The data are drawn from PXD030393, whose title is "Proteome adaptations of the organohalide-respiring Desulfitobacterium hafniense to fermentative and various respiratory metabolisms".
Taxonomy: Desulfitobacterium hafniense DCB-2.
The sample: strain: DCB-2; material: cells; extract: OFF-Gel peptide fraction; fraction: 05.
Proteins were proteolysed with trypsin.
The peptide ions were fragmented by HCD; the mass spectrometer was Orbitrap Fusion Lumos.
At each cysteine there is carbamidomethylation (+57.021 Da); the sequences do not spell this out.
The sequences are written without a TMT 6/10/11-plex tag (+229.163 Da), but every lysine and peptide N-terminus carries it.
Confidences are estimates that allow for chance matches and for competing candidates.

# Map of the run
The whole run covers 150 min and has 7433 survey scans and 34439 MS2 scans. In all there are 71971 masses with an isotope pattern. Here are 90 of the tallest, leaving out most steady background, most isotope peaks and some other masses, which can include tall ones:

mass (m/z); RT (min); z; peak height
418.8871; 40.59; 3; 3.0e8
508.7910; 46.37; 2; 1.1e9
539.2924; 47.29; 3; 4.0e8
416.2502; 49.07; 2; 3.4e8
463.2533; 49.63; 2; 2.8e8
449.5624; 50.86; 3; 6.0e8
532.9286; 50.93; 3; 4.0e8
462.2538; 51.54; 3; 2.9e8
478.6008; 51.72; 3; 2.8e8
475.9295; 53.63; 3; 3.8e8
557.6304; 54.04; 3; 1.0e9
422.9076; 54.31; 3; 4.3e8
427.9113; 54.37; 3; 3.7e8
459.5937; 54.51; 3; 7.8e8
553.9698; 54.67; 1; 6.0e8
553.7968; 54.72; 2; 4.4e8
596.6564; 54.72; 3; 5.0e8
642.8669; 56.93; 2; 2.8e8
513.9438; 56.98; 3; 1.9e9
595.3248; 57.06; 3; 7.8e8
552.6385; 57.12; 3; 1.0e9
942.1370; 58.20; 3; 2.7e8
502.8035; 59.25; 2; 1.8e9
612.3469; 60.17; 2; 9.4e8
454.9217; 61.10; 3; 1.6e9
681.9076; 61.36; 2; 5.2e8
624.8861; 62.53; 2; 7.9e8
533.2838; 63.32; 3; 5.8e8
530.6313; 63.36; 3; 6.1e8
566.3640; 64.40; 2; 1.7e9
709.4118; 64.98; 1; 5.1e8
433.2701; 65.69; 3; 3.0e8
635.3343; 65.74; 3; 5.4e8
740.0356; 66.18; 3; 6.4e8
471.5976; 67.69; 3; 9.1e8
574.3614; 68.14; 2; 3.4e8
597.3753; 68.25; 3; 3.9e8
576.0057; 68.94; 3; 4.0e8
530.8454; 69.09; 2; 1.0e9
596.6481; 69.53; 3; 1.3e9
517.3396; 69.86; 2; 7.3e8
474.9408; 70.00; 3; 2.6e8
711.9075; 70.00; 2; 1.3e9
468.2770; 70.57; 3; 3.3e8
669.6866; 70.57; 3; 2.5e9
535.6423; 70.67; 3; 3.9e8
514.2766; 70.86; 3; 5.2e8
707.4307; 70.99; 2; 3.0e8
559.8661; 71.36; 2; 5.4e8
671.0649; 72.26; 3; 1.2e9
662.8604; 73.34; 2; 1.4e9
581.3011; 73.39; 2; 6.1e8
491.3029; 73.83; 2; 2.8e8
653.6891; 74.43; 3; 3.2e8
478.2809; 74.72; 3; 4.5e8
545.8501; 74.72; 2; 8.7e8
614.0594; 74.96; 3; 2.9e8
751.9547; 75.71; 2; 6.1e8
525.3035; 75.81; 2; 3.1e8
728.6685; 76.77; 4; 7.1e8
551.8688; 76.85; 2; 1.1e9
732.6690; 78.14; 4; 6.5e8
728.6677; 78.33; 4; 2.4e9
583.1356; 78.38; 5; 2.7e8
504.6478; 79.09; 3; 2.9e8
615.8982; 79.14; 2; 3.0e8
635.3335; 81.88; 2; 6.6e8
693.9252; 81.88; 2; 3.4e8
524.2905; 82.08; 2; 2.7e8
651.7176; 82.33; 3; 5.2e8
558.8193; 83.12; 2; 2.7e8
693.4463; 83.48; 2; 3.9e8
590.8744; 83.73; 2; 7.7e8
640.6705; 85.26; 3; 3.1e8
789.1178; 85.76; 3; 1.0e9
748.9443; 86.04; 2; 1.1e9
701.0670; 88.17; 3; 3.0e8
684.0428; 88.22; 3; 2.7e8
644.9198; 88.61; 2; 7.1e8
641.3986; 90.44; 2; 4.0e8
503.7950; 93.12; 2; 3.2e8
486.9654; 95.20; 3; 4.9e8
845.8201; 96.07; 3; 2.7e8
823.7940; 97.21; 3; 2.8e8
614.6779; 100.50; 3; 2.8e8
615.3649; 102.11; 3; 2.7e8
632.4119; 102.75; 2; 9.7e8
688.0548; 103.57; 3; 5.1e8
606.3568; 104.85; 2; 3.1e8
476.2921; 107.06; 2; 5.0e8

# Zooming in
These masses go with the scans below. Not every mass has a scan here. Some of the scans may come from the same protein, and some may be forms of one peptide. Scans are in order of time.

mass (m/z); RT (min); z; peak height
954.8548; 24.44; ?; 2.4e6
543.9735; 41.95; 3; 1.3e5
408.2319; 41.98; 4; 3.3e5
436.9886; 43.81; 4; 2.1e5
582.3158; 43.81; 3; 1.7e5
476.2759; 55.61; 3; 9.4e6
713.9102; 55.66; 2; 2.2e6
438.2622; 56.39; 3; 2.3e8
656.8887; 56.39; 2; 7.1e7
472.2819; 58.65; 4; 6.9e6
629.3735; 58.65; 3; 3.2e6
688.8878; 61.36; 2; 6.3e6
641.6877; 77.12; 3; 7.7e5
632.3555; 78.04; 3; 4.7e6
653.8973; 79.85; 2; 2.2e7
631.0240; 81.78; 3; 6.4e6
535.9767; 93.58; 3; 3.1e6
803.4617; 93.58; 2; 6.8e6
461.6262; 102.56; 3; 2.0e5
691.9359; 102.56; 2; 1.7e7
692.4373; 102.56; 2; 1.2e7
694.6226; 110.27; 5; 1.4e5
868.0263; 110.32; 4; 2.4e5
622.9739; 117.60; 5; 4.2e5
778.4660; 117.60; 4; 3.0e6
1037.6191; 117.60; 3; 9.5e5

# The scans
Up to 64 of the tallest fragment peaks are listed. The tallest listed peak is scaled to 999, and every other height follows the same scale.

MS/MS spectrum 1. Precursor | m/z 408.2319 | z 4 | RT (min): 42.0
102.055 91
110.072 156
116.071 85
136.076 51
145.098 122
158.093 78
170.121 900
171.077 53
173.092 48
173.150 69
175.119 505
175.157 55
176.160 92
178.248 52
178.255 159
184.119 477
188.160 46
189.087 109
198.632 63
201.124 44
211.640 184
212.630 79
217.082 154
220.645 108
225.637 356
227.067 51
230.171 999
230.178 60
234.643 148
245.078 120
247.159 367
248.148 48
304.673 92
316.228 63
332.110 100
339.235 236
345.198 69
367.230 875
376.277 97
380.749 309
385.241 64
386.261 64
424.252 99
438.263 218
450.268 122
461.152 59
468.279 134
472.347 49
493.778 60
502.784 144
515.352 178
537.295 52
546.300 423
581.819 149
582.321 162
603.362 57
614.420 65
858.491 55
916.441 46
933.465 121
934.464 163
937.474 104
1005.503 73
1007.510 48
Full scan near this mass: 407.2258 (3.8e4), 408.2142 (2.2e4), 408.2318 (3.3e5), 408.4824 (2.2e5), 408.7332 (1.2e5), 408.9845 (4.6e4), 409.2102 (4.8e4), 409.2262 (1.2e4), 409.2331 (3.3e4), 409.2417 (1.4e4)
Fragment assignments:
| m/z | ion |
|---|---|
| 102.055 | E immonium |
| 110.072 | H immonium |
| 145.098 | internal TA-CO |
| 158.093 | y1-NH3 |
| 173.092 | internal TA |
| 175.119 | y1 |
| 184.119 | b1^2+ |
| 189.087 | internal SE-CO |
| 217.082 | internal SE |
| 225.637 | b2-H2O^2+ |
| 227.067 | internal ED-H2O |
| 230.171 | tag ion |
| 234.643 | b2^2+ |
| 245.078 | internal ED |
| 304.673 | b4-H2O^2+ |
| 316.228 | y3^2+ |
| 332.110 | internal SED |
| 339.235 | a1 |
| 367.230 | b1 |
| 380.749 | y4^2+ |
| 438.263 | y5^2+ |
| 450.268 | b2-H2O |
| 461.152 | internal SEDE |
| 468.279 | b2 |
| 493.778 | y6-H2O^2+ |
| 502.784 | y6^2+ |
| 515.352 | y2-NH3 |
| 537.295 | y7-H2O^2+ |
| 546.300 | y7^2+ |
| 581.819 | y8^2+ |
| 582.321 | y8^2+ M+1 |
| 614.420 | y3-NH3 |
| 858.491 | y5-NH3 |
Match: HTASEDEVKR
Conf.: 0.99
Could also be: none in contention

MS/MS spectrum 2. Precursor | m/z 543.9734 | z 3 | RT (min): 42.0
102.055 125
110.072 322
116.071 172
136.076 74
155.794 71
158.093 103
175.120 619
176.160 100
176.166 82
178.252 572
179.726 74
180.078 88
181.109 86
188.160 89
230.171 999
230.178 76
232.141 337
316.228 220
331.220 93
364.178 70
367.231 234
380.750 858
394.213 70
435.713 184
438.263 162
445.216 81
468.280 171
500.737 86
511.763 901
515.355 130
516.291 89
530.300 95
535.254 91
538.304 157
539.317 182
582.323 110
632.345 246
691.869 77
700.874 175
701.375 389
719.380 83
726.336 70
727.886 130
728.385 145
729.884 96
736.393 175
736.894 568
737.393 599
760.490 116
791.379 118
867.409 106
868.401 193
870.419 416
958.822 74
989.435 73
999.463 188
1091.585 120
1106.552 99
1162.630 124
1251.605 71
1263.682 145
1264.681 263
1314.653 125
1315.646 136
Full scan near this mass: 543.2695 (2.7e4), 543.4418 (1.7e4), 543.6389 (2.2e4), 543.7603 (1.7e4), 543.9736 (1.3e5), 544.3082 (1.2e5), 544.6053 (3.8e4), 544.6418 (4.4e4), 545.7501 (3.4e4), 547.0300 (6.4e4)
The same neutral mass as scan 1, in a different charge state and at about the same time. The peaks in common include that scan's b1, b2, y1, y3^2+, y4^2+ and y5^2+.
Fragment assignments:
| m/z | ion |
|---|---|
| 102.055 | E immonium |
| 110.072 | H immonium |
| 158.093 | y1-NH3 |
| 175.120 | y1 |
| 230.171 | tag ion |
| 316.228 | y3^2+ |
| 367.231 | b1 |
| 380.750 | y4^2+ |
| 435.713 | b6^2+ |
| 438.263 | y5^2+ |
| 468.280 | b2 |
| 515.355 | y2-NH3 |
| 539.317 | b3 |
| 632.345 | y9^2+ |
| 760.490 | y4 |
| 870.419 | b6 |
| 999.463 | b7 |
| 1162.630 | y8 |
| 1263.682 | y9 |
Match: HTASEDEVKR
Conf.: 0.99
Could also be: none in contention

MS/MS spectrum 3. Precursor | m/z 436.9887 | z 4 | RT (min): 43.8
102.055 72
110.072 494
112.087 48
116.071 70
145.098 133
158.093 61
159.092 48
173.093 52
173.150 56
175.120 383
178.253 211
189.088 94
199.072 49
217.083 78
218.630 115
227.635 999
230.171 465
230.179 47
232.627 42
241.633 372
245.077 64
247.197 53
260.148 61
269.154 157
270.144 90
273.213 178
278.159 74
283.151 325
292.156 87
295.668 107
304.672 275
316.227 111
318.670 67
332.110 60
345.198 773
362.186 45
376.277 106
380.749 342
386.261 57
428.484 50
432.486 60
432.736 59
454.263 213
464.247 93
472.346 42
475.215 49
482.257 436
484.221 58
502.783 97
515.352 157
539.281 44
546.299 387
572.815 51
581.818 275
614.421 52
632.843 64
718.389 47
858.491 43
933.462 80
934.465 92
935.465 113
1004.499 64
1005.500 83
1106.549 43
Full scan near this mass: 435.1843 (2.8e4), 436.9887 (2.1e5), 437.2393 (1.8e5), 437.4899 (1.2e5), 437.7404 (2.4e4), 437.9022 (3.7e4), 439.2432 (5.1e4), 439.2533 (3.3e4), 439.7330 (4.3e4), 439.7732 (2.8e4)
Compared with scan 1, the neutral mass is about 115.03 Da heavier. The peaks in common include scan 1's y1, y3^2+, y4^2+, y6^2+, y7^2+ and y8^2+. Moved by the same mass, divided by the ion's charge: that scan's b1 to 482.257 (b2 here), b1^2+ to 241.633 (b2^2+ here), b2^2+ to 292.156 (b3^2+ here).
Fragment assignments:
| m/z | ion |
|---|---|
| 102.055 | E immonium |
| 110.072 | H immonium |
| 112.087 | R-NH3 immonium |
| 145.098 | internal TA-CO |
| 158.093 | y1-NH3 |
| 173.093 | internal TA |
| 175.120 | y1 |
| 189.088 | internal SE-CO |
| 199.072 | internal SE-H2O |
| 217.083 | internal SE |
| 230.171 | tag ion |
| 232.627 | b2-H2O^2+ |
| 241.633 | b2^2+ |
| 245.077 | internal ED |
| 283.151 | b3-H2O^2+ |
| 292.156 | b3^2+ |
| 316.227 | y3^2+ |
| 318.670 | b4-H2O^2+ |
| 332.110 | internal SED |
| 345.198 | b1 |
| 362.186 | b5-H2O^2+ |
| 380.749 | y4^2+ |
| 432.486 | parent-H2O^4+ |
| 432.736 | parent-NH3^4+ |
| 454.263 | a2 |
| 464.247 | b2-H2O |
| 482.257 | b2 |
| 484.221 | b7-H2O^2+ |
| 502.783 | y6^2+ |
| 515.352 | y2-NH3 |
| 546.299 | y7^2+ |
| 572.815 | y8-H2O^2+ |
| 581.818 | y8^2+ |
| 614.421 | y3-NH3 |
| 858.491 | y5-NH3 |
Match: DHTASEDEVKR
Conf.: 0.99
Could also be: none in contention

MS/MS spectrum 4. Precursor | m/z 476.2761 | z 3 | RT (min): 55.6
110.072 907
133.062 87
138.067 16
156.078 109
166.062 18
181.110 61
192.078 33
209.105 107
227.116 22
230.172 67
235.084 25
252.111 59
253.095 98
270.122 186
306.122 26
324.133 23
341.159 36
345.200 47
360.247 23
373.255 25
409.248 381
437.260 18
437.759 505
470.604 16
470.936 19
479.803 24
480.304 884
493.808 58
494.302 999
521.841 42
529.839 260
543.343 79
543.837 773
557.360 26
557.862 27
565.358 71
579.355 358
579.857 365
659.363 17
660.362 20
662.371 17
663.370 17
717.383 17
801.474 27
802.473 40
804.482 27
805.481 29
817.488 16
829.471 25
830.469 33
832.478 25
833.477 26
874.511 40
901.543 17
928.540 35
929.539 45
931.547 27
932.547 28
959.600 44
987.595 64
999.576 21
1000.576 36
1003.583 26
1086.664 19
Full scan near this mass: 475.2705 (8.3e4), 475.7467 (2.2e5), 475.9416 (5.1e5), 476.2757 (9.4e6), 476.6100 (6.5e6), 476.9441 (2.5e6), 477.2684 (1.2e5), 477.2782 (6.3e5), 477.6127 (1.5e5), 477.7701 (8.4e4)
Fragment assignments:
| m/z | ion |
|---|---|
| 110.072 | H immonium |
| 133.062 | y1 |
| 181.110 | internal AH-CO |
| 209.105 | internal AH |
| 230.172 | tag ion |
| 252.111 | y2-H2O |
| 253.095 | y2-NH3 |
| 270.122 | y2 |
| 324.133 | y3-NH3 |
| 341.159 | y3 |
| 345.200 | b1 |
| 409.248 | b3^2+ |
| 437.759 | b4^2+ |
| 470.604 | parent-NH3^3+ |
| 470.936 | parent-NH3^3+ M+1 |
| 494.302 | b5^2+ |
| 543.837 | b6^2+ |
| 579.355 | b7^2+ |
| 579.857 | b7^2+ M+1 |
| 817.488 | b3 |
| 874.511 | b4 |
| 959.600 | a5 |
| 987.595 | b5 |
| 1086.664 | b6 |
Match: DKDGIVAHN
Conf.: 0.99
Could also be: none in contention

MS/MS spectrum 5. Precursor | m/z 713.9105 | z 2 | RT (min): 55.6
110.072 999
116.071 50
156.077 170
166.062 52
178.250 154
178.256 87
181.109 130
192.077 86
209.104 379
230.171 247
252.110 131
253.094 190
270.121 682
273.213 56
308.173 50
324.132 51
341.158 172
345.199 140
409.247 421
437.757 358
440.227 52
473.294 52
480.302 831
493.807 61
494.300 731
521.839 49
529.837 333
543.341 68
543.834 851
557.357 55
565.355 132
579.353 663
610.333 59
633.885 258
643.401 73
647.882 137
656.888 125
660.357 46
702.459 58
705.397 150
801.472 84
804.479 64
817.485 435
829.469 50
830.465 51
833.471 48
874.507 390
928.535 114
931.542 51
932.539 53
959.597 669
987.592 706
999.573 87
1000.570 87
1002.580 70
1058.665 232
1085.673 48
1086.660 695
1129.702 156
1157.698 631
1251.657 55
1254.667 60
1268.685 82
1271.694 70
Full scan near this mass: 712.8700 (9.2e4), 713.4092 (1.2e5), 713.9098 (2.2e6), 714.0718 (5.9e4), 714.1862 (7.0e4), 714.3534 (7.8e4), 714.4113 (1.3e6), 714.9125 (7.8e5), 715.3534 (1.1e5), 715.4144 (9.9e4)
The same neutral mass as scan 4, at another charge and at about the same time. Shared peaks include that scan's b4^2+, b5, b5^2+, b6, b6^2+, b7^2+, y2 and y3.
Fragment assignments:
| m/z | ion |
|---|---|
| 110.072 | H immonium |
| 181.109 | internal AH-CO |
| 209.104 | internal AH |
| 230.171 | tag ion |
| 252.110 | y2-H2O |
| 253.094 | y2-NH3 |
| 270.121 | y2 |
| 308.173 | internal VAH |
| 324.132 | y3-NH3 |
| 341.158 | y3 |
| 345.199 | b1 |
| 437.757 | b4^2+ |
| 440.227 | y4 |
| 473.294 | internal KD |
| 494.300 | b5^2+ |
| 543.834 | b6^2+ |
| 579.353 | b7^2+ |
| 610.333 | y6 |
| 643.401 | internal KDGI |
| 647.882 | b8^2+ |
| 702.459 | b2 |
| 705.397 | parent-NH3^2+ |
| 817.485 | b3 |
| 874.507 | b4 |
| 959.597 | a5 |
| 987.592 | b5 |
| 1058.665 | a6 |
| 1086.660 | b6 |
| 1129.702 | a7 |
| 1157.698 | b7 |
Match: DKDGIVAHN
Conf.: 0.99
Could also be: none in contention

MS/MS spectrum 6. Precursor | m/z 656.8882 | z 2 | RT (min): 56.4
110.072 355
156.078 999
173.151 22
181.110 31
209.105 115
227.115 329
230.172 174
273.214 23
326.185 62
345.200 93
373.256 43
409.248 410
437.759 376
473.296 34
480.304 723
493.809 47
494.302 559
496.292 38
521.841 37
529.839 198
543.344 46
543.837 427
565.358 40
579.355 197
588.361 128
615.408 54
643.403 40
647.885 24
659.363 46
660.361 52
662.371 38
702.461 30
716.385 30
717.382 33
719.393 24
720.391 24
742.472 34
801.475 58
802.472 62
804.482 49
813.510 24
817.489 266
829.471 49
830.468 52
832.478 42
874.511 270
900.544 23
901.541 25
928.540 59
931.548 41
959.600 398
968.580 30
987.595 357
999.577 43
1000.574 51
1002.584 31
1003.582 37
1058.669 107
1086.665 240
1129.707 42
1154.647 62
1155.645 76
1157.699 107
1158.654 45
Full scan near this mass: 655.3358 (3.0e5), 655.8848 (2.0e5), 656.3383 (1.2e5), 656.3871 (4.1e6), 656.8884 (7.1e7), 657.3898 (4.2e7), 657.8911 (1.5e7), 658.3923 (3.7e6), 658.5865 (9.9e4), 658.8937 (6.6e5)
Compared with scan 5, this peptide measures about 114.04 Da lighter. Recurring here: scan 5's b4, b4^2+, b5, b5^2+, b6, b6^2+, b7 and b7^2+. Moved by the same mass: that scan's y2 to 156.078 (y1 here), y3 to 227.115 (y2 here), y4 to 326.185 (y3 here), y6 to 496.292 (y5 here).
Fragment assignments:
| m/z | ion |
|---|---|
| 110.072 | H immonium |
| 156.078 | y1 |
| 209.105 | y2-H2O |
| 227.115 | y2 |
| 230.172 | tag ion |
| 326.185 | y3 |
| 345.200 | b1 |
| 437.759 | b4^2+ |
| 473.296 | internal KD |
| 494.302 | b5^2+ |
| 496.292 | y5 |
| 543.837 | b6^2+ |
| 579.355 | b7^2+ |
| 643.403 | internal KDGI |
| 647.885 | parent-H2O^2+ |
| 702.461 | b2 |
| 817.489 | b3 |
| 874.511 | b4 |
| 959.600 | a5 |
| 968.580 | y7 |
| 987.595 | b5 |
| 1058.669 | a6 |
| 1086.665 | b6 |
| 1129.707 | a7 |
| 1157.699 | b7 |
Match: DKDGIVAH
Conf.: 0.99
Could also be: none in contention

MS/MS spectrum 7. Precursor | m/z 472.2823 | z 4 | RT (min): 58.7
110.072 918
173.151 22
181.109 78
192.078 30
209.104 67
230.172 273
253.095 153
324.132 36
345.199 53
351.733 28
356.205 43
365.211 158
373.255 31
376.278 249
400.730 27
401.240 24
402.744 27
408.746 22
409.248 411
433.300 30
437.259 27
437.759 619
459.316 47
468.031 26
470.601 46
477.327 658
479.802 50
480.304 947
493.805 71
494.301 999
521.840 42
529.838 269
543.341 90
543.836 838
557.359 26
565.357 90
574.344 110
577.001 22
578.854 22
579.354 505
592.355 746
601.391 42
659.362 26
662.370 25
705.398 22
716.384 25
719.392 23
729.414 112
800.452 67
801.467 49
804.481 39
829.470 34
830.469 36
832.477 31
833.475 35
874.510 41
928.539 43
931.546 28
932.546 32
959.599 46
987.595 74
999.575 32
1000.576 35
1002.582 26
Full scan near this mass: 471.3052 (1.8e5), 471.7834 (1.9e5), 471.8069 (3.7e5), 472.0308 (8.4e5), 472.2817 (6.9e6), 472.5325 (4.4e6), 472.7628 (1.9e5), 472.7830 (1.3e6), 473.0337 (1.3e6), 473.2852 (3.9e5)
Against scan 4, this peptide measures about 459.29 Da heavier. Shared peaks include scan 4's b1, b3^2+, b4, b4^2+, b5, b5^2+, b6^2+ and b7^2+. Moved by the same mass: that scan's y1 to 592.355 (y3 here), y2 to 729.414 (y4 here), y3 to 800.452 (y5 here).
Fragment assignments:
| m/z | ion |
|---|---|
| 110.072 | H immonium |
| 181.109 | internal AH-CO |
| 209.104 | internal AH |
| 230.172 | tag ion |
| 253.095 | internal HN(+0.98) |
| 324.132 | internal AHN(+0.98) |
| 345.199 | b1 |
| 351.733 | b2^2+ |
| 356.205 | y4-H2O^2+ |
| 365.211 | y4^2+ |
| 376.278 | y1 |
| 400.730 | y5^2+ |
| 409.248 | b3^2+ |
| 437.759 | b4^2+ |
| 459.316 | y2-H2O |
| 468.031 | parent-NH3^4+ |
| 470.601 | b9^3+ |
| 477.327 | y2 |
| 494.301 | b5^2+ |
| 543.836 | b6^2+ |
| 574.344 | y3-H2O |
| 579.354 | b7^2+ |
| 592.355 | y3 |
| 705.398 | b9^2+ |
| 729.414 | y4 |
| 800.452 | y5 |
| 874.510 | b4 |
| 959.599 | a5 |
| 987.595 | b5 |
Match: DKDGIVAHN(+0.98)TK
Conf.: 0.99
Could also be: none in contention

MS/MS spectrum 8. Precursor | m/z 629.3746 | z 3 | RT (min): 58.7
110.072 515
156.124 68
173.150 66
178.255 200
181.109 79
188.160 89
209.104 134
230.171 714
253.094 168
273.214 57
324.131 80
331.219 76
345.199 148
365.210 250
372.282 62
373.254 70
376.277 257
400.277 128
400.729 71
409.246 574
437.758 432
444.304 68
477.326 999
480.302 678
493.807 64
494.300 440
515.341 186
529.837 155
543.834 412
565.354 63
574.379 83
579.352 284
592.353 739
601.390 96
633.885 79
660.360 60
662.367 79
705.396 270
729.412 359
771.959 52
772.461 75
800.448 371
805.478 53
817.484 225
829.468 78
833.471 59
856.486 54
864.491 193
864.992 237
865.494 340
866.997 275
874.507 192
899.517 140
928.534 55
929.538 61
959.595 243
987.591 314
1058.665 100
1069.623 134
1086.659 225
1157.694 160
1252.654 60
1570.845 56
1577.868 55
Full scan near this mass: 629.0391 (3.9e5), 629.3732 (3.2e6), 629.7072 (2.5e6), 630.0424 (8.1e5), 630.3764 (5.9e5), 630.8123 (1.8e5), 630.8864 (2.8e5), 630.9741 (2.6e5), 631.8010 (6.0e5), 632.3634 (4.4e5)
The same neutral mass as scan 7, at another charge and at about the same time. Shared peaks include that scan's b9^2+, y1, y2, y3, y4, y4^2+, y5 and y5^2+.
Fragment assignments:
| m/z | ion |
|---|---|
| 110.072 | H immonium |
| 181.109 | internal AH-CO |
| 209.104 | internal AH |
| 230.171 | tag ion |
| 253.094 | internal HN(+0.98) |
| 324.131 | internal AHN(+0.98) |
| 345.199 | b1 |
| 365.210 | y4^2+ |
| 376.277 | y1 |
| 400.729 | y5^2+ |
| 409.246 | b3^2+ |
| 437.758 | b4^2+ |
| 477.326 | y2 |
| 494.300 | b5^2+ |
| 543.834 | b6^2+ |
| 579.352 | b7^2+ |
| 592.353 | y3 |
| 705.396 | b9^2+ |
| 729.412 | y4 |
| 800.448 | y5 |
| 817.484 | b3 |
| 874.507 | b4 |
| 899.517 | y6 |
| 959.595 | a5 |
| 987.591 | b5 |
| 1058.665 | a6 |
| 1069.623 | y8 |
| 1086.659 | b6 |
| 1157.694 | b7 |
Match: DKDGIVAHN(+0.98)TK
Conf.: 0.99
Could also be: none in contention

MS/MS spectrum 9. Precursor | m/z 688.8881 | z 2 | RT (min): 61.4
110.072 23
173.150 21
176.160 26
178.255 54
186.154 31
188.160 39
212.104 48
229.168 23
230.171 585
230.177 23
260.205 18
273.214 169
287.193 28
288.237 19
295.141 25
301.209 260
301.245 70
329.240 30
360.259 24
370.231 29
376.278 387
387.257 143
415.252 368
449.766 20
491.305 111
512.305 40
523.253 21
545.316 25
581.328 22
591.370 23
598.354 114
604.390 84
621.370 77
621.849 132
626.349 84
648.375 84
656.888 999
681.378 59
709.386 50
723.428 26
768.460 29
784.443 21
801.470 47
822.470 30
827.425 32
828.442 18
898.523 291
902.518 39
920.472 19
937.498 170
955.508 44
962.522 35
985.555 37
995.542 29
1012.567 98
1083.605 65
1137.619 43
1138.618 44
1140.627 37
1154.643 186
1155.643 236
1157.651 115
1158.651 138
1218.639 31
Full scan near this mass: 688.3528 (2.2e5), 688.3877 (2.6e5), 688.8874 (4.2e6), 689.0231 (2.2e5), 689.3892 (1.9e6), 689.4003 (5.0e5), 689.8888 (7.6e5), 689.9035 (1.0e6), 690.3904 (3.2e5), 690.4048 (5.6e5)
Fragment assignments:
| m/z | ion |
|---|---|
| 230.171 | tag ion |
| 273.214 | a1 |
| 301.209 | b1 |
| 376.278 | y1 |
| 387.257 | a2 |
| 415.252 | b2 |
| 491.305 | y2 |
| 512.305 | b3 |
| 598.354 | a4 |
| 604.390 | y3 |
| 626.349 | b4 |
| 656.888 | parent-CH4SO^2+ |
| 709.386 | b5-CH4SO |
| 801.470 | y5-CH4SO |
| 822.470 | b6-CH4SO |
| 898.523 | y6-CH4SO |
| 937.498 | b7-CH4SO |
| 962.522 | y6 |
| 1012.567 | y7-CH4SO |
Match: ANPNM(+15.99)LDK
Conf.: 0.99
Could also be: none in contention

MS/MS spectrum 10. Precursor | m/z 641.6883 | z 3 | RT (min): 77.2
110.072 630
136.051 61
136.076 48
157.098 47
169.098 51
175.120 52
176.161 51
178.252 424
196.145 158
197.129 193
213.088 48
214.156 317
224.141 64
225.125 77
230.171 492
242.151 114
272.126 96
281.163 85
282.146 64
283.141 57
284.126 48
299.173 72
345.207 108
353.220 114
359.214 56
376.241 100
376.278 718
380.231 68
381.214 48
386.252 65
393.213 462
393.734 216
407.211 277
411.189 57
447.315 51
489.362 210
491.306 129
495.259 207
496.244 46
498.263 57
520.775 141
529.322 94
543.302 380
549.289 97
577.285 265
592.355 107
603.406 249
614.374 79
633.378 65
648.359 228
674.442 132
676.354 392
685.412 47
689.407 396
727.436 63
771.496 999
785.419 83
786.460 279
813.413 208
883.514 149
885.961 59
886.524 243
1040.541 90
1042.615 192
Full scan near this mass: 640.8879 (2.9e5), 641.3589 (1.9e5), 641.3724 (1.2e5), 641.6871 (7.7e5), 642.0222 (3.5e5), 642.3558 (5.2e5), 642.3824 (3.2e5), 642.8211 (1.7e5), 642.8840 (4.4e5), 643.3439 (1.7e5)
Fragment assignments:
| m/z | ion |
|---|---|
| 110.072 | H immonium |
| 230.171 | tag ion |
| 345.207 | y4^2+ |
| 359.214 | b1 |
| 376.278 | y1 |
| 393.213 | internal PPPT |
| 393.734 | y5^2+ |
| 407.211 | b4^2+ |
| 411.189 | internal PPTD |
| 491.306 | y2 |
| 520.775 | b6^2+ |
| 549.289 | a2 |
| 577.285 | b2 |
| 592.355 | y3 |
| 648.359 | a3 |
| 676.354 | b3 |
| 689.407 | y4 |
| 785.419 | a4 |
| 786.460 | y5 |
| 813.413 | b4 |
| 883.514 | y6 |
| 1040.541 | b6 |
Match: EW(+31.99)VHLNPPPTDK
Conf.: 0.90
Could also be: none in contention

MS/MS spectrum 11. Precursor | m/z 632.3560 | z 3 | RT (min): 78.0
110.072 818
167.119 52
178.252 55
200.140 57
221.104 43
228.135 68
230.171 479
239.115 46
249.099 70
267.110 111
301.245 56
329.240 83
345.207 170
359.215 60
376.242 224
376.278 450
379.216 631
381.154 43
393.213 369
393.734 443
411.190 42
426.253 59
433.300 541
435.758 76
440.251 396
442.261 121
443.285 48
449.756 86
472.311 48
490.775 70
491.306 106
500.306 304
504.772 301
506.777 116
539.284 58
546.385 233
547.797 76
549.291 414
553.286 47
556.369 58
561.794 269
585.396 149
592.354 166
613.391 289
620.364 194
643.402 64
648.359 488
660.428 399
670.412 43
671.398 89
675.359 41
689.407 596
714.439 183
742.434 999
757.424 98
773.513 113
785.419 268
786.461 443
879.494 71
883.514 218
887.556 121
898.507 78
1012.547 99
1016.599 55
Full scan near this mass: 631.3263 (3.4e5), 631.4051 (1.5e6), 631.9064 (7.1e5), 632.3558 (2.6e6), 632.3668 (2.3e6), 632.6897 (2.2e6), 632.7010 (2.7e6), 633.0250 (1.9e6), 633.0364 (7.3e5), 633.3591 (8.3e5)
Relative to scan 10, this peptide measures about 28.00 Da lighter. The peaks in common include that scan's y1, y2, y3, y4, y4^2+, y5, y5^2+ and y6. Shifted by that mass, divided by the ion's charge: scan 10's b2 to 549.291, b3 to 648.359, b4 to 785.419, b4^2+ to 393.213, b6 to 1012.547.
Fragment assignments:
| m/z | ion |
|---|---|
| 110.072 | H immonium |
| 200.140 | internal LN-CO |
| 228.135 | internal LN |
| 230.171 | tag ion |
| 345.207 | y4^2+ |
| 359.215 | b1 |
| 376.278 | y1 |
| 393.213 | b4^2+ |
| 393.734 | y5^2+ |
| 411.190 | internal PPTD |
| 442.261 | y6^2+ |
| 449.756 | b5^2+ |
| 491.306 | y2 |
| 506.777 | b6^2+ |
| 549.291 | b2 |
| 592.354 | y3 |
| 620.364 | a3 |
| 648.359 | b3 |
| 671.398 | y4-H2O |
| 689.407 | y4 |
| 757.424 | a4 |
| 785.419 | b4 |
| 786.461 | y5 |
| 883.514 | y6 |
| 898.507 | b5 |
| 1012.547 | b6 |
Match: EW(+3.99)VHLNPPPTDK
Conf.: 0.90
Could also be: none in contention

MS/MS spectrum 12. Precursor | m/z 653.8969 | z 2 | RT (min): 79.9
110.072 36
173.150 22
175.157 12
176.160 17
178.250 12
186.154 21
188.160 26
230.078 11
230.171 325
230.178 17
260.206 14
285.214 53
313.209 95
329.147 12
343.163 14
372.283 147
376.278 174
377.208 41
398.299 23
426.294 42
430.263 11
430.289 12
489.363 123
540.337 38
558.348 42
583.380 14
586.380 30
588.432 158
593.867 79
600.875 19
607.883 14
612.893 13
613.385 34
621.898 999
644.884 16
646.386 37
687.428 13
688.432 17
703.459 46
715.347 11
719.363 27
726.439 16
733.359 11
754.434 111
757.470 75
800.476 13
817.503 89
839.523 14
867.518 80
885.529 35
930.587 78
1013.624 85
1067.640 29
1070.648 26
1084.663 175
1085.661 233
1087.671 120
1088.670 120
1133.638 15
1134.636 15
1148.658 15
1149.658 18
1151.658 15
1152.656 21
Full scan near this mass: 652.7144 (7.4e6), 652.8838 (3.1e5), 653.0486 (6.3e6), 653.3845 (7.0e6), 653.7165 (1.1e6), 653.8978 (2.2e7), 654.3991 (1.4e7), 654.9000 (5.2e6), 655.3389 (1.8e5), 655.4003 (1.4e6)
Fragment assignments:
| m/z | ion |
|---|---|
| 230.171 | tag ion |
| 376.278 | y1 |
| 377.208 | b1 |
| 426.294 | b2-CH4SO |
| 489.363 | y2 |
| 540.337 | b3-CH4SO |
| 588.432 | y3 |
| 621.898 | parent-CH4SO^2+ |
| 703.459 | y4 |
| 719.363 | b4 |
| 754.434 | b5-CH4SO |
| 800.476 | y5-NH3 |
| 817.503 | y5 |
| 867.518 | b6-CH4SO |
| 930.587 | y6 |
Match: M(+15.99)INDVLK
Conf.: 0.99
Could also be: none in contention

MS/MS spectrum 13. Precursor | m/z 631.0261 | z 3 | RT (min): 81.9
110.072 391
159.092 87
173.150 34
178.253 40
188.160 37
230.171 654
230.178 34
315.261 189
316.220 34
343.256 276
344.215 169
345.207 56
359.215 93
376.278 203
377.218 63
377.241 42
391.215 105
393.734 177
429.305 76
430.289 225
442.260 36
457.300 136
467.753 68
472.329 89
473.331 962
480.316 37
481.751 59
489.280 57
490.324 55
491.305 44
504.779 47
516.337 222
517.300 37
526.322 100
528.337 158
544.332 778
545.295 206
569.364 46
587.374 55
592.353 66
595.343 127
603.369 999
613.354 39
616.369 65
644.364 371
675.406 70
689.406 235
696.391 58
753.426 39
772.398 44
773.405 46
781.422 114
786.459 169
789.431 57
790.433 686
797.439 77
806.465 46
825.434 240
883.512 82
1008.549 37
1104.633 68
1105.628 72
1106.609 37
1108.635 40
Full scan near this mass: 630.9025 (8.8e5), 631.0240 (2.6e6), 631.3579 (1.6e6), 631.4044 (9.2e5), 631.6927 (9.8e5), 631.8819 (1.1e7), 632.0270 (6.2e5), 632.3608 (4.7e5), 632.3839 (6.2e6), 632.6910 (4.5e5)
Compared with scan 11, the neutral mass is about 3.99 Da lighter. Recurring here: that scan's y2, y3, y4, y4^2+, y5, y5^2+, y6 and y6^2+. Shifted by that mass, divided by the ion's charge: that scan's b2 to 545.295, b3 to 644.364, b4 to 781.422, b4^2+ to 391.215, b6 to 1008.549.
Fragment assignments:
| m/z | ion |
|---|---|
| 110.072 | H immonium |
| 159.092 | W immonium |
| 230.171 | tag ion |
| 345.207 | y4^2+ |
| 359.215 | b1 |
| 376.278 | y1 |
| 391.215 | b4^2+ |
| 393.734 | y5^2+ |
| 442.260 | y6^2+ |
| 491.305 | y2 |
| 504.779 | b6^2+ |
| 517.300 | a2 |
| 545.295 | b2 |
| 592.353 | y3 |
| 616.369 | a3 |
| 644.364 | b3 |
| 689.406 | y4 |
| 753.426 | a4 |
| 781.422 | b4 |
| 786.459 | y5 |
| 883.512 | y6 |
| 1008.549 | b6 |
Match: EWVHLNPPPTDK
Conf.: 0.99
Could also be: none in contention
Probably mixed in: NLAFDPK (2+, m/z 631.88): b2 457.300, y2 473.331, b3 528.337, b4 675.406, b5 790.433, y5 806.465

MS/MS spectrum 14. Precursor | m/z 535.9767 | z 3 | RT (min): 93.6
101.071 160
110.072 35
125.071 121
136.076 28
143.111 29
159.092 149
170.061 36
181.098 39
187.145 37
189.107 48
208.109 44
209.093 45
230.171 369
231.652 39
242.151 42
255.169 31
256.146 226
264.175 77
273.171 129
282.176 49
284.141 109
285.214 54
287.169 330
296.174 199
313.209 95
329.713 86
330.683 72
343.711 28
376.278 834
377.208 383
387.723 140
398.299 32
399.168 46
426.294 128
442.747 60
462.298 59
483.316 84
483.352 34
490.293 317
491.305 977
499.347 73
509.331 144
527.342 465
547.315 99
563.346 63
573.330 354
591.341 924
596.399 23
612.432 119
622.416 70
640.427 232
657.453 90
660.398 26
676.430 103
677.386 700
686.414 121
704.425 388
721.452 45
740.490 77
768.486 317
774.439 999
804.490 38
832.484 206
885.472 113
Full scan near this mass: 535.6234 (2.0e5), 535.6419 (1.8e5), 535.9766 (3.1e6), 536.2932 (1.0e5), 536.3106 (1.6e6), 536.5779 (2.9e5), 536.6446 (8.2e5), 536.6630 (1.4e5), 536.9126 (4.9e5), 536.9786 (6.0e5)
Fragment assignments:
| m/z | ion |
|---|---|
| 101.071 | Q immonium |
| 159.092 | W immonium |
| 230.171 | tag ion |
| 242.151 | internal IQ |
| 256.146 | internal PW-CO |
| 284.141 | internal PW |
| 330.683 | y3-NH3^2+ |
| 376.278 | y1 |
| 377.208 | b1 |
| 387.723 | y4^2+ |
| 399.168 | internal PWD |
| 426.294 | b2-CH4SO |
| 442.747 | y5-H2O^2+ |
| 462.298 | a2 |
| 490.293 | b2 |
| 491.305 | y2 |
| 527.342 | b3-CH4SO |
| 563.346 | a3 |
| 573.330 | b3-H2O |
| 591.341 | b3 |
| 640.427 | b4-CH4SO |
| 676.430 | a4 |
| 677.386 | y3 |
| 686.414 | b4-H2O |
| 704.425 | b4 |
| 768.486 | b5-CH4SO |
| 774.439 | y4 |
| 804.490 | a5 |
| 832.484 | b5 |
| 885.472 | y5-NH3 |
Match: M(+15.99)LTIQPWDK
Conf.: 0.99
Could also be: none in contention

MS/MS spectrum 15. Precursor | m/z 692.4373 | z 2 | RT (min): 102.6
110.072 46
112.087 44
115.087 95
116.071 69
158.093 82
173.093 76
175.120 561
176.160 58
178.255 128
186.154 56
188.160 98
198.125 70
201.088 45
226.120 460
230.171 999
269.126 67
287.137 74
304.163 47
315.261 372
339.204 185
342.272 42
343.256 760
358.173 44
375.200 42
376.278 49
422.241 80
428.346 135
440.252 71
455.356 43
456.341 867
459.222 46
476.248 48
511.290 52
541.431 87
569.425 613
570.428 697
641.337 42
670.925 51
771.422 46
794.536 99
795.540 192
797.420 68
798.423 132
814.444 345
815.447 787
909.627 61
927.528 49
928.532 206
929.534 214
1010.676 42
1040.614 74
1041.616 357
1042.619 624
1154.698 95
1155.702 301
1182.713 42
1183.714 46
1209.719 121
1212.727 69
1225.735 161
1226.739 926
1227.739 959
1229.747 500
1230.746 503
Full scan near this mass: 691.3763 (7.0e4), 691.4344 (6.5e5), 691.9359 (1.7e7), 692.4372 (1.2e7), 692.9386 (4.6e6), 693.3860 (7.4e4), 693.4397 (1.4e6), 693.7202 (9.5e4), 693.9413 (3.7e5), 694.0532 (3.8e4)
Fragment assignments:
| m/z | ion |
|---|---|
| 112.087 | R-NH3 immonium |
| 158.093 | y1-NH3 |
| 175.120 | y1 |
| 230.171 | tag ion |
| 287.137 | y2-NH3 |
| 304.163 | y2 |
| 315.261 | a1 |
| 339.204 | internal IPQ |
| 343.256 | b1 |
| 358.173 | y3-NH3 |
| 375.200 | y3 |
| 428.346 | a2 |
| 440.252 | internal PQLT |
| 456.341 | b2 |
| 459.222 | y4-NH3 |
| 476.248 | y4 |
| 511.290 | internal PQLTA |
| 541.431 | a3 |
| 569.425 | b3 |
| 570.428 | b3 M+1 |
| 794.536 | b5 |
| 795.540 | b5 M+1 |
| 797.420 | y7-NH3 |
| 798.423 | y7-NH3 M+1 |
| 814.444 | y7 |
| 815.447 | y7 M+1 |
| 927.528 | y8 |
| 928.532 | y8 M+1 |
| 929.534 | y8 M+2 |
| 1040.614 | y9 |
| 1041.616 | y9 M+1 |
Match: LLIPQLTAER selected as M+1
Conf.: 0.99
Could also be: none in contention

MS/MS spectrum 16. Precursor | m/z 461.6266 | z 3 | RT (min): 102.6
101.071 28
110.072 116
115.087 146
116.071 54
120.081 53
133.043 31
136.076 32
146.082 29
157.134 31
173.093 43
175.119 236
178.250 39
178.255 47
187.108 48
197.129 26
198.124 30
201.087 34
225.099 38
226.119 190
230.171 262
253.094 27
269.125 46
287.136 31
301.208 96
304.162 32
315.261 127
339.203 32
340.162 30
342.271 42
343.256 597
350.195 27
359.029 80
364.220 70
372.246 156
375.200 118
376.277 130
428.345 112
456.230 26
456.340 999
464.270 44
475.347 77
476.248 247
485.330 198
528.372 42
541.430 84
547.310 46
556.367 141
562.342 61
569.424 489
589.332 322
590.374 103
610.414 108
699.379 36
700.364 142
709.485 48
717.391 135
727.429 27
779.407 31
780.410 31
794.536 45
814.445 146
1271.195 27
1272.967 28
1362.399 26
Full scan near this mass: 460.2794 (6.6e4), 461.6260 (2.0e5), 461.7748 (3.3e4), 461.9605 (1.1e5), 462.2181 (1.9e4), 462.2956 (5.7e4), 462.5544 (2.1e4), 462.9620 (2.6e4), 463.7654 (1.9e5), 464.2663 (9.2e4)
Fragment assignments:
| m/z | ion |
|---|---|
| 101.071 | Q immonium |
| 173.093 | internal TA |
| 175.119 | y1 |
| 198.124 | internal PQ-CO |
| 201.087 | internal AE |
| 226.119 | internal PQ |
| 230.171 | tag ion |
| 287.136 | y2-NH3 |
| 304.162 | y2 |
| 315.261 | a1 |
| 339.203 | internal IPQ |
| 343.256 | b1 |
| 350.195 | y6-H2O^2+ |
| 375.200 | y3 |
| 428.345 | a2 |
| 456.340 | b2 |
| 464.270 | y8^2+ |
| 476.248 | y4 |
| 541.430 | a3 |
| 569.424 | b3 |
| 589.332 | y5 |
| 699.379 | y6-H2O |
| 700.364 | y6-NH3 |
| 717.391 | y6 |
| 794.536 | b5 |
| 814.445 | y7 |
Match: LLIPQLTAER
Conf.: 0.99
Could also be: none in contention
Probably mixed in: AALALDVFSHDVK (4+, m/z 461.77): b2 372.246, y1 376.277, y2 475.347, b3 485.330, b4 556.367, y3 590.374, y4 727.429

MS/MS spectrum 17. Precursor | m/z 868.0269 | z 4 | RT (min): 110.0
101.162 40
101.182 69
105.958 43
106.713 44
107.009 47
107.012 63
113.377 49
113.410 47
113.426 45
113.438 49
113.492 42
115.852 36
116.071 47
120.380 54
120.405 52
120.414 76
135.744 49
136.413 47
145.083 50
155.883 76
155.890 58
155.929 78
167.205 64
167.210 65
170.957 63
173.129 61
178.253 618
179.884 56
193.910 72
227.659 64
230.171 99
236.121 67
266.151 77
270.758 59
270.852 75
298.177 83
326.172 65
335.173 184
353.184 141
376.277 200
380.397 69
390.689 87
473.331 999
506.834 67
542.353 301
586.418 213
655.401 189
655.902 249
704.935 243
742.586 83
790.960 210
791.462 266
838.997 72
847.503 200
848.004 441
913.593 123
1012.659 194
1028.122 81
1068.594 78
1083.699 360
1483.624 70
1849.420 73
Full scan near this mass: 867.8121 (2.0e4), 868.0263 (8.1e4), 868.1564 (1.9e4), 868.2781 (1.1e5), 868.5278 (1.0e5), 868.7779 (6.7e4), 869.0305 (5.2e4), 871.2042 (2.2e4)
Fragment assignments:
| m/z | ion |
|---|---|
| 230.171 | tag ion |
| 266.151 | internal PPA |
| 298.177 | internal PSL |
| 326.172 | internal PEV |
| 353.184 | internal PPAS |
| 376.277 | y1 |
| 473.331 | y2 |
| 506.834 | b6^2+ |
| 542.353 | b7^2+ |
| 586.418 | y3 |
| 655.401 | b9^2+ |
| 655.902 | b9^2+ M+1 |
| 704.935 | b10^2+ |
| 790.960 | b12^2+ |
| 791.462 | b12^2+ M+1 |
| 838.997 | b13-NH3^2+ |
| 847.503 | b13^2+ |
| 913.593 | b5 |
| 1012.659 | b6 |
| 1083.699 | b7 |
Match: KTPGAVAPEVN(+0.98)GLPPASITNPSLVIIPK
Conf.: 0.90
Could also be: none in contention

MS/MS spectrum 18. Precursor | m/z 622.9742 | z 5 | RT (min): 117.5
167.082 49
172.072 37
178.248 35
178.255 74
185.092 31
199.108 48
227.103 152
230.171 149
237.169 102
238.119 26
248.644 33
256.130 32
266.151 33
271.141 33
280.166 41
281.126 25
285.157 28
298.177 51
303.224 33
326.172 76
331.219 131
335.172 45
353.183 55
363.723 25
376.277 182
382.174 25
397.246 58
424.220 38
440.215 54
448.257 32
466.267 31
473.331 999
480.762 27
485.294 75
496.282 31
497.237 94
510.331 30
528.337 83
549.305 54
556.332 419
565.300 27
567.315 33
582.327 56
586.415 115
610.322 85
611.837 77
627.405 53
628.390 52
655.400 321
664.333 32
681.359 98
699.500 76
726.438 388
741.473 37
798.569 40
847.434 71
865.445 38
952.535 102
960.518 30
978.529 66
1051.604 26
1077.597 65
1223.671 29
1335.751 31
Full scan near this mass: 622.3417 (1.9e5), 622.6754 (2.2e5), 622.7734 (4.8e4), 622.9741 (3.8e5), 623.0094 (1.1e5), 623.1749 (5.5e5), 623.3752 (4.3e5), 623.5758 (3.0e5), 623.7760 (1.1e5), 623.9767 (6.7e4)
Compared with scan 17, the neutral mass is about 358.24 Da lighter. The peaks in common include that scan's y1, y2 and y3.
Fragment assignments:
| m/z | ion |
|---|---|
| 167.082 | internal PS-H2O |
| 172.072 | internal NG |
| 185.092 | internal PS |
| 199.108 | internal PE-CO |
| 227.103 | internal PE |
| 230.171 | tag ion |
| 237.169 | y2^2+ |
| 238.119 | internal PAS-H2O |
| 256.130 | internal PAS |
| 266.151 | internal PPA |
| 271.141 | internal VNG |
| 280.166 | internal PSL-H2O |
| 285.157 | internal NGL |
| 298.177 | internal PSL |
| 303.224 | a1 |
| 326.172 | internal PEV |
| 331.219 | b1 |
| 353.183 | internal PPAS |
| 376.277 | y1 |
| 397.246 | internal PSLV |
| 440.215 | internal PEVN |
| 466.267 | internal PPASI |
| 473.331 | y2 |
| 485.294 | b3 |
| 497.237 | internal PEVNG |
| 510.331 | internal PSLVI |
| 528.337 | a4 |
| 556.332 | b4 |
| 567.315 | internal PPASIT |
| 586.415 | y3 |
| 610.322 | internal PEVNGL |
| 627.405 | a5 |
| 655.400 | b5 |
| 699.500 | y4 |
| 726.438 | b6 |
| 798.569 | y5 |
| 952.535 | b8 |
| 1051.604 | b9 |
| 1335.751 | b12 |
Match: TPGAVAPEVNGLPPASITNPSLVIIPK
Conf.: 0.99
Could also be: none in contention

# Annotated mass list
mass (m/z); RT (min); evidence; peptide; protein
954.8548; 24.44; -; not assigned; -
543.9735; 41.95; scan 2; HTASEDEVKR; frr
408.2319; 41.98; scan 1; HTASEDEVKR; frr
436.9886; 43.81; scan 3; DHTASEDEVKR; frr
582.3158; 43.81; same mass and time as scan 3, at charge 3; DHTASEDEVKR; frr
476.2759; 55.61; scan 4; DKDGIVAHN; 4Fe-4S ferredoxin iron-sulfur binding domain protein (B8G2M8)
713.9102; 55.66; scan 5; DKDGIVAHN; 4Fe-4S ferredoxin iron-sulfur binding domain protein (B8G2M8)
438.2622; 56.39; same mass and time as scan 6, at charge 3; DKDGIVAH; 4Fe-4S ferredoxin iron-sulfur binding domain protein (B8G2M8)
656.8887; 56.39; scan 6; DKDGIVAH; 4Fe-4S ferredoxin iron-sulfur binding domain protein (B8G2M8)
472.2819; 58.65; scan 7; DKDGIVAHN(+0.98)TK; 4Fe-4S ferredoxin iron-sulfur binding domain protein (B8G2M8)
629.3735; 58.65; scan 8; DKDGIVAHN(+0.98)TK; 4Fe-4S ferredoxin iron-sulfur binding domain protein (B8G2M8)
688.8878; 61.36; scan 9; ANPNM(+15.99)LDK; frr
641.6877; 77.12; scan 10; EW(+31.99)VHLNPPPTDK; der
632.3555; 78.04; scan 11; EW(+3.99)VHLNPPPTDK; der
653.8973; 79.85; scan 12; M(+15.99)INDVLK; frr
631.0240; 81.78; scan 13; EWVHLNPPPTDK; der
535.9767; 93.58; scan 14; M(+15.99)LTIQPWDK; frr
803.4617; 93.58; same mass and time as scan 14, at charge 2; M(+15.99)LTIQPWDK; frr
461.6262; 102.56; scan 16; LLIPQLTAER; frr
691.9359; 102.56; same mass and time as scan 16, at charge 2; LLIPQLTAER; frr
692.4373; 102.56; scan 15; LLIPQLTAER selected as M+1; frr
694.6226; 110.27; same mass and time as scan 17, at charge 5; KTPGAVAPEVN(+0.98)GLPPASITNPSLVIIPK; 4Fe-4S ferredoxin iron-sulfur binding domain protein (B8G2M8)
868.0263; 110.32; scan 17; KTPGAVAPEVN(+0.98)GLPPASITNPSLVIIPK; 4Fe-4S ferredoxin iron-sulfur binding domain protein (B8G2M8)
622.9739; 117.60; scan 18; TPGAVAPEVNGLPPASITNPSLVIIPK; 4Fe-4S ferredoxin iron-sulfur binding domain protein (B8G2M8)
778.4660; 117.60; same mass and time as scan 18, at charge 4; TPGAVAPEVNGLPPASITNPSLVIIPK; 4Fe-4S ferredoxin iron-sulfur binding domain protein (B8G2M8)
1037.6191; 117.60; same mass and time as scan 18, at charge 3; TPGAVAPEVNGLPPASITNPSLVIIPK; 4Fe-4S ferredoxin iron-sulfur binding domain protein (B8G2M8)

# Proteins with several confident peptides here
- Scans 1, 2, 3, 9, 12, 14, 15 and 16: 6 peptides of Ribosome-recycling factor (frr, B8FRG2). These scans cover residues 1-7, 32-39, 64-72, 100-109 and 145-155 of its 185 residues.
- Scans 4, 5, 6, 7, 8, 17 and 18: 5 peptides of 4Fe-4S ferredoxin iron-sulfur binding domain protein (Dhaf_3360, B8G2M8). These scans cover residues 122-132 and 196-223 of its 224 residues.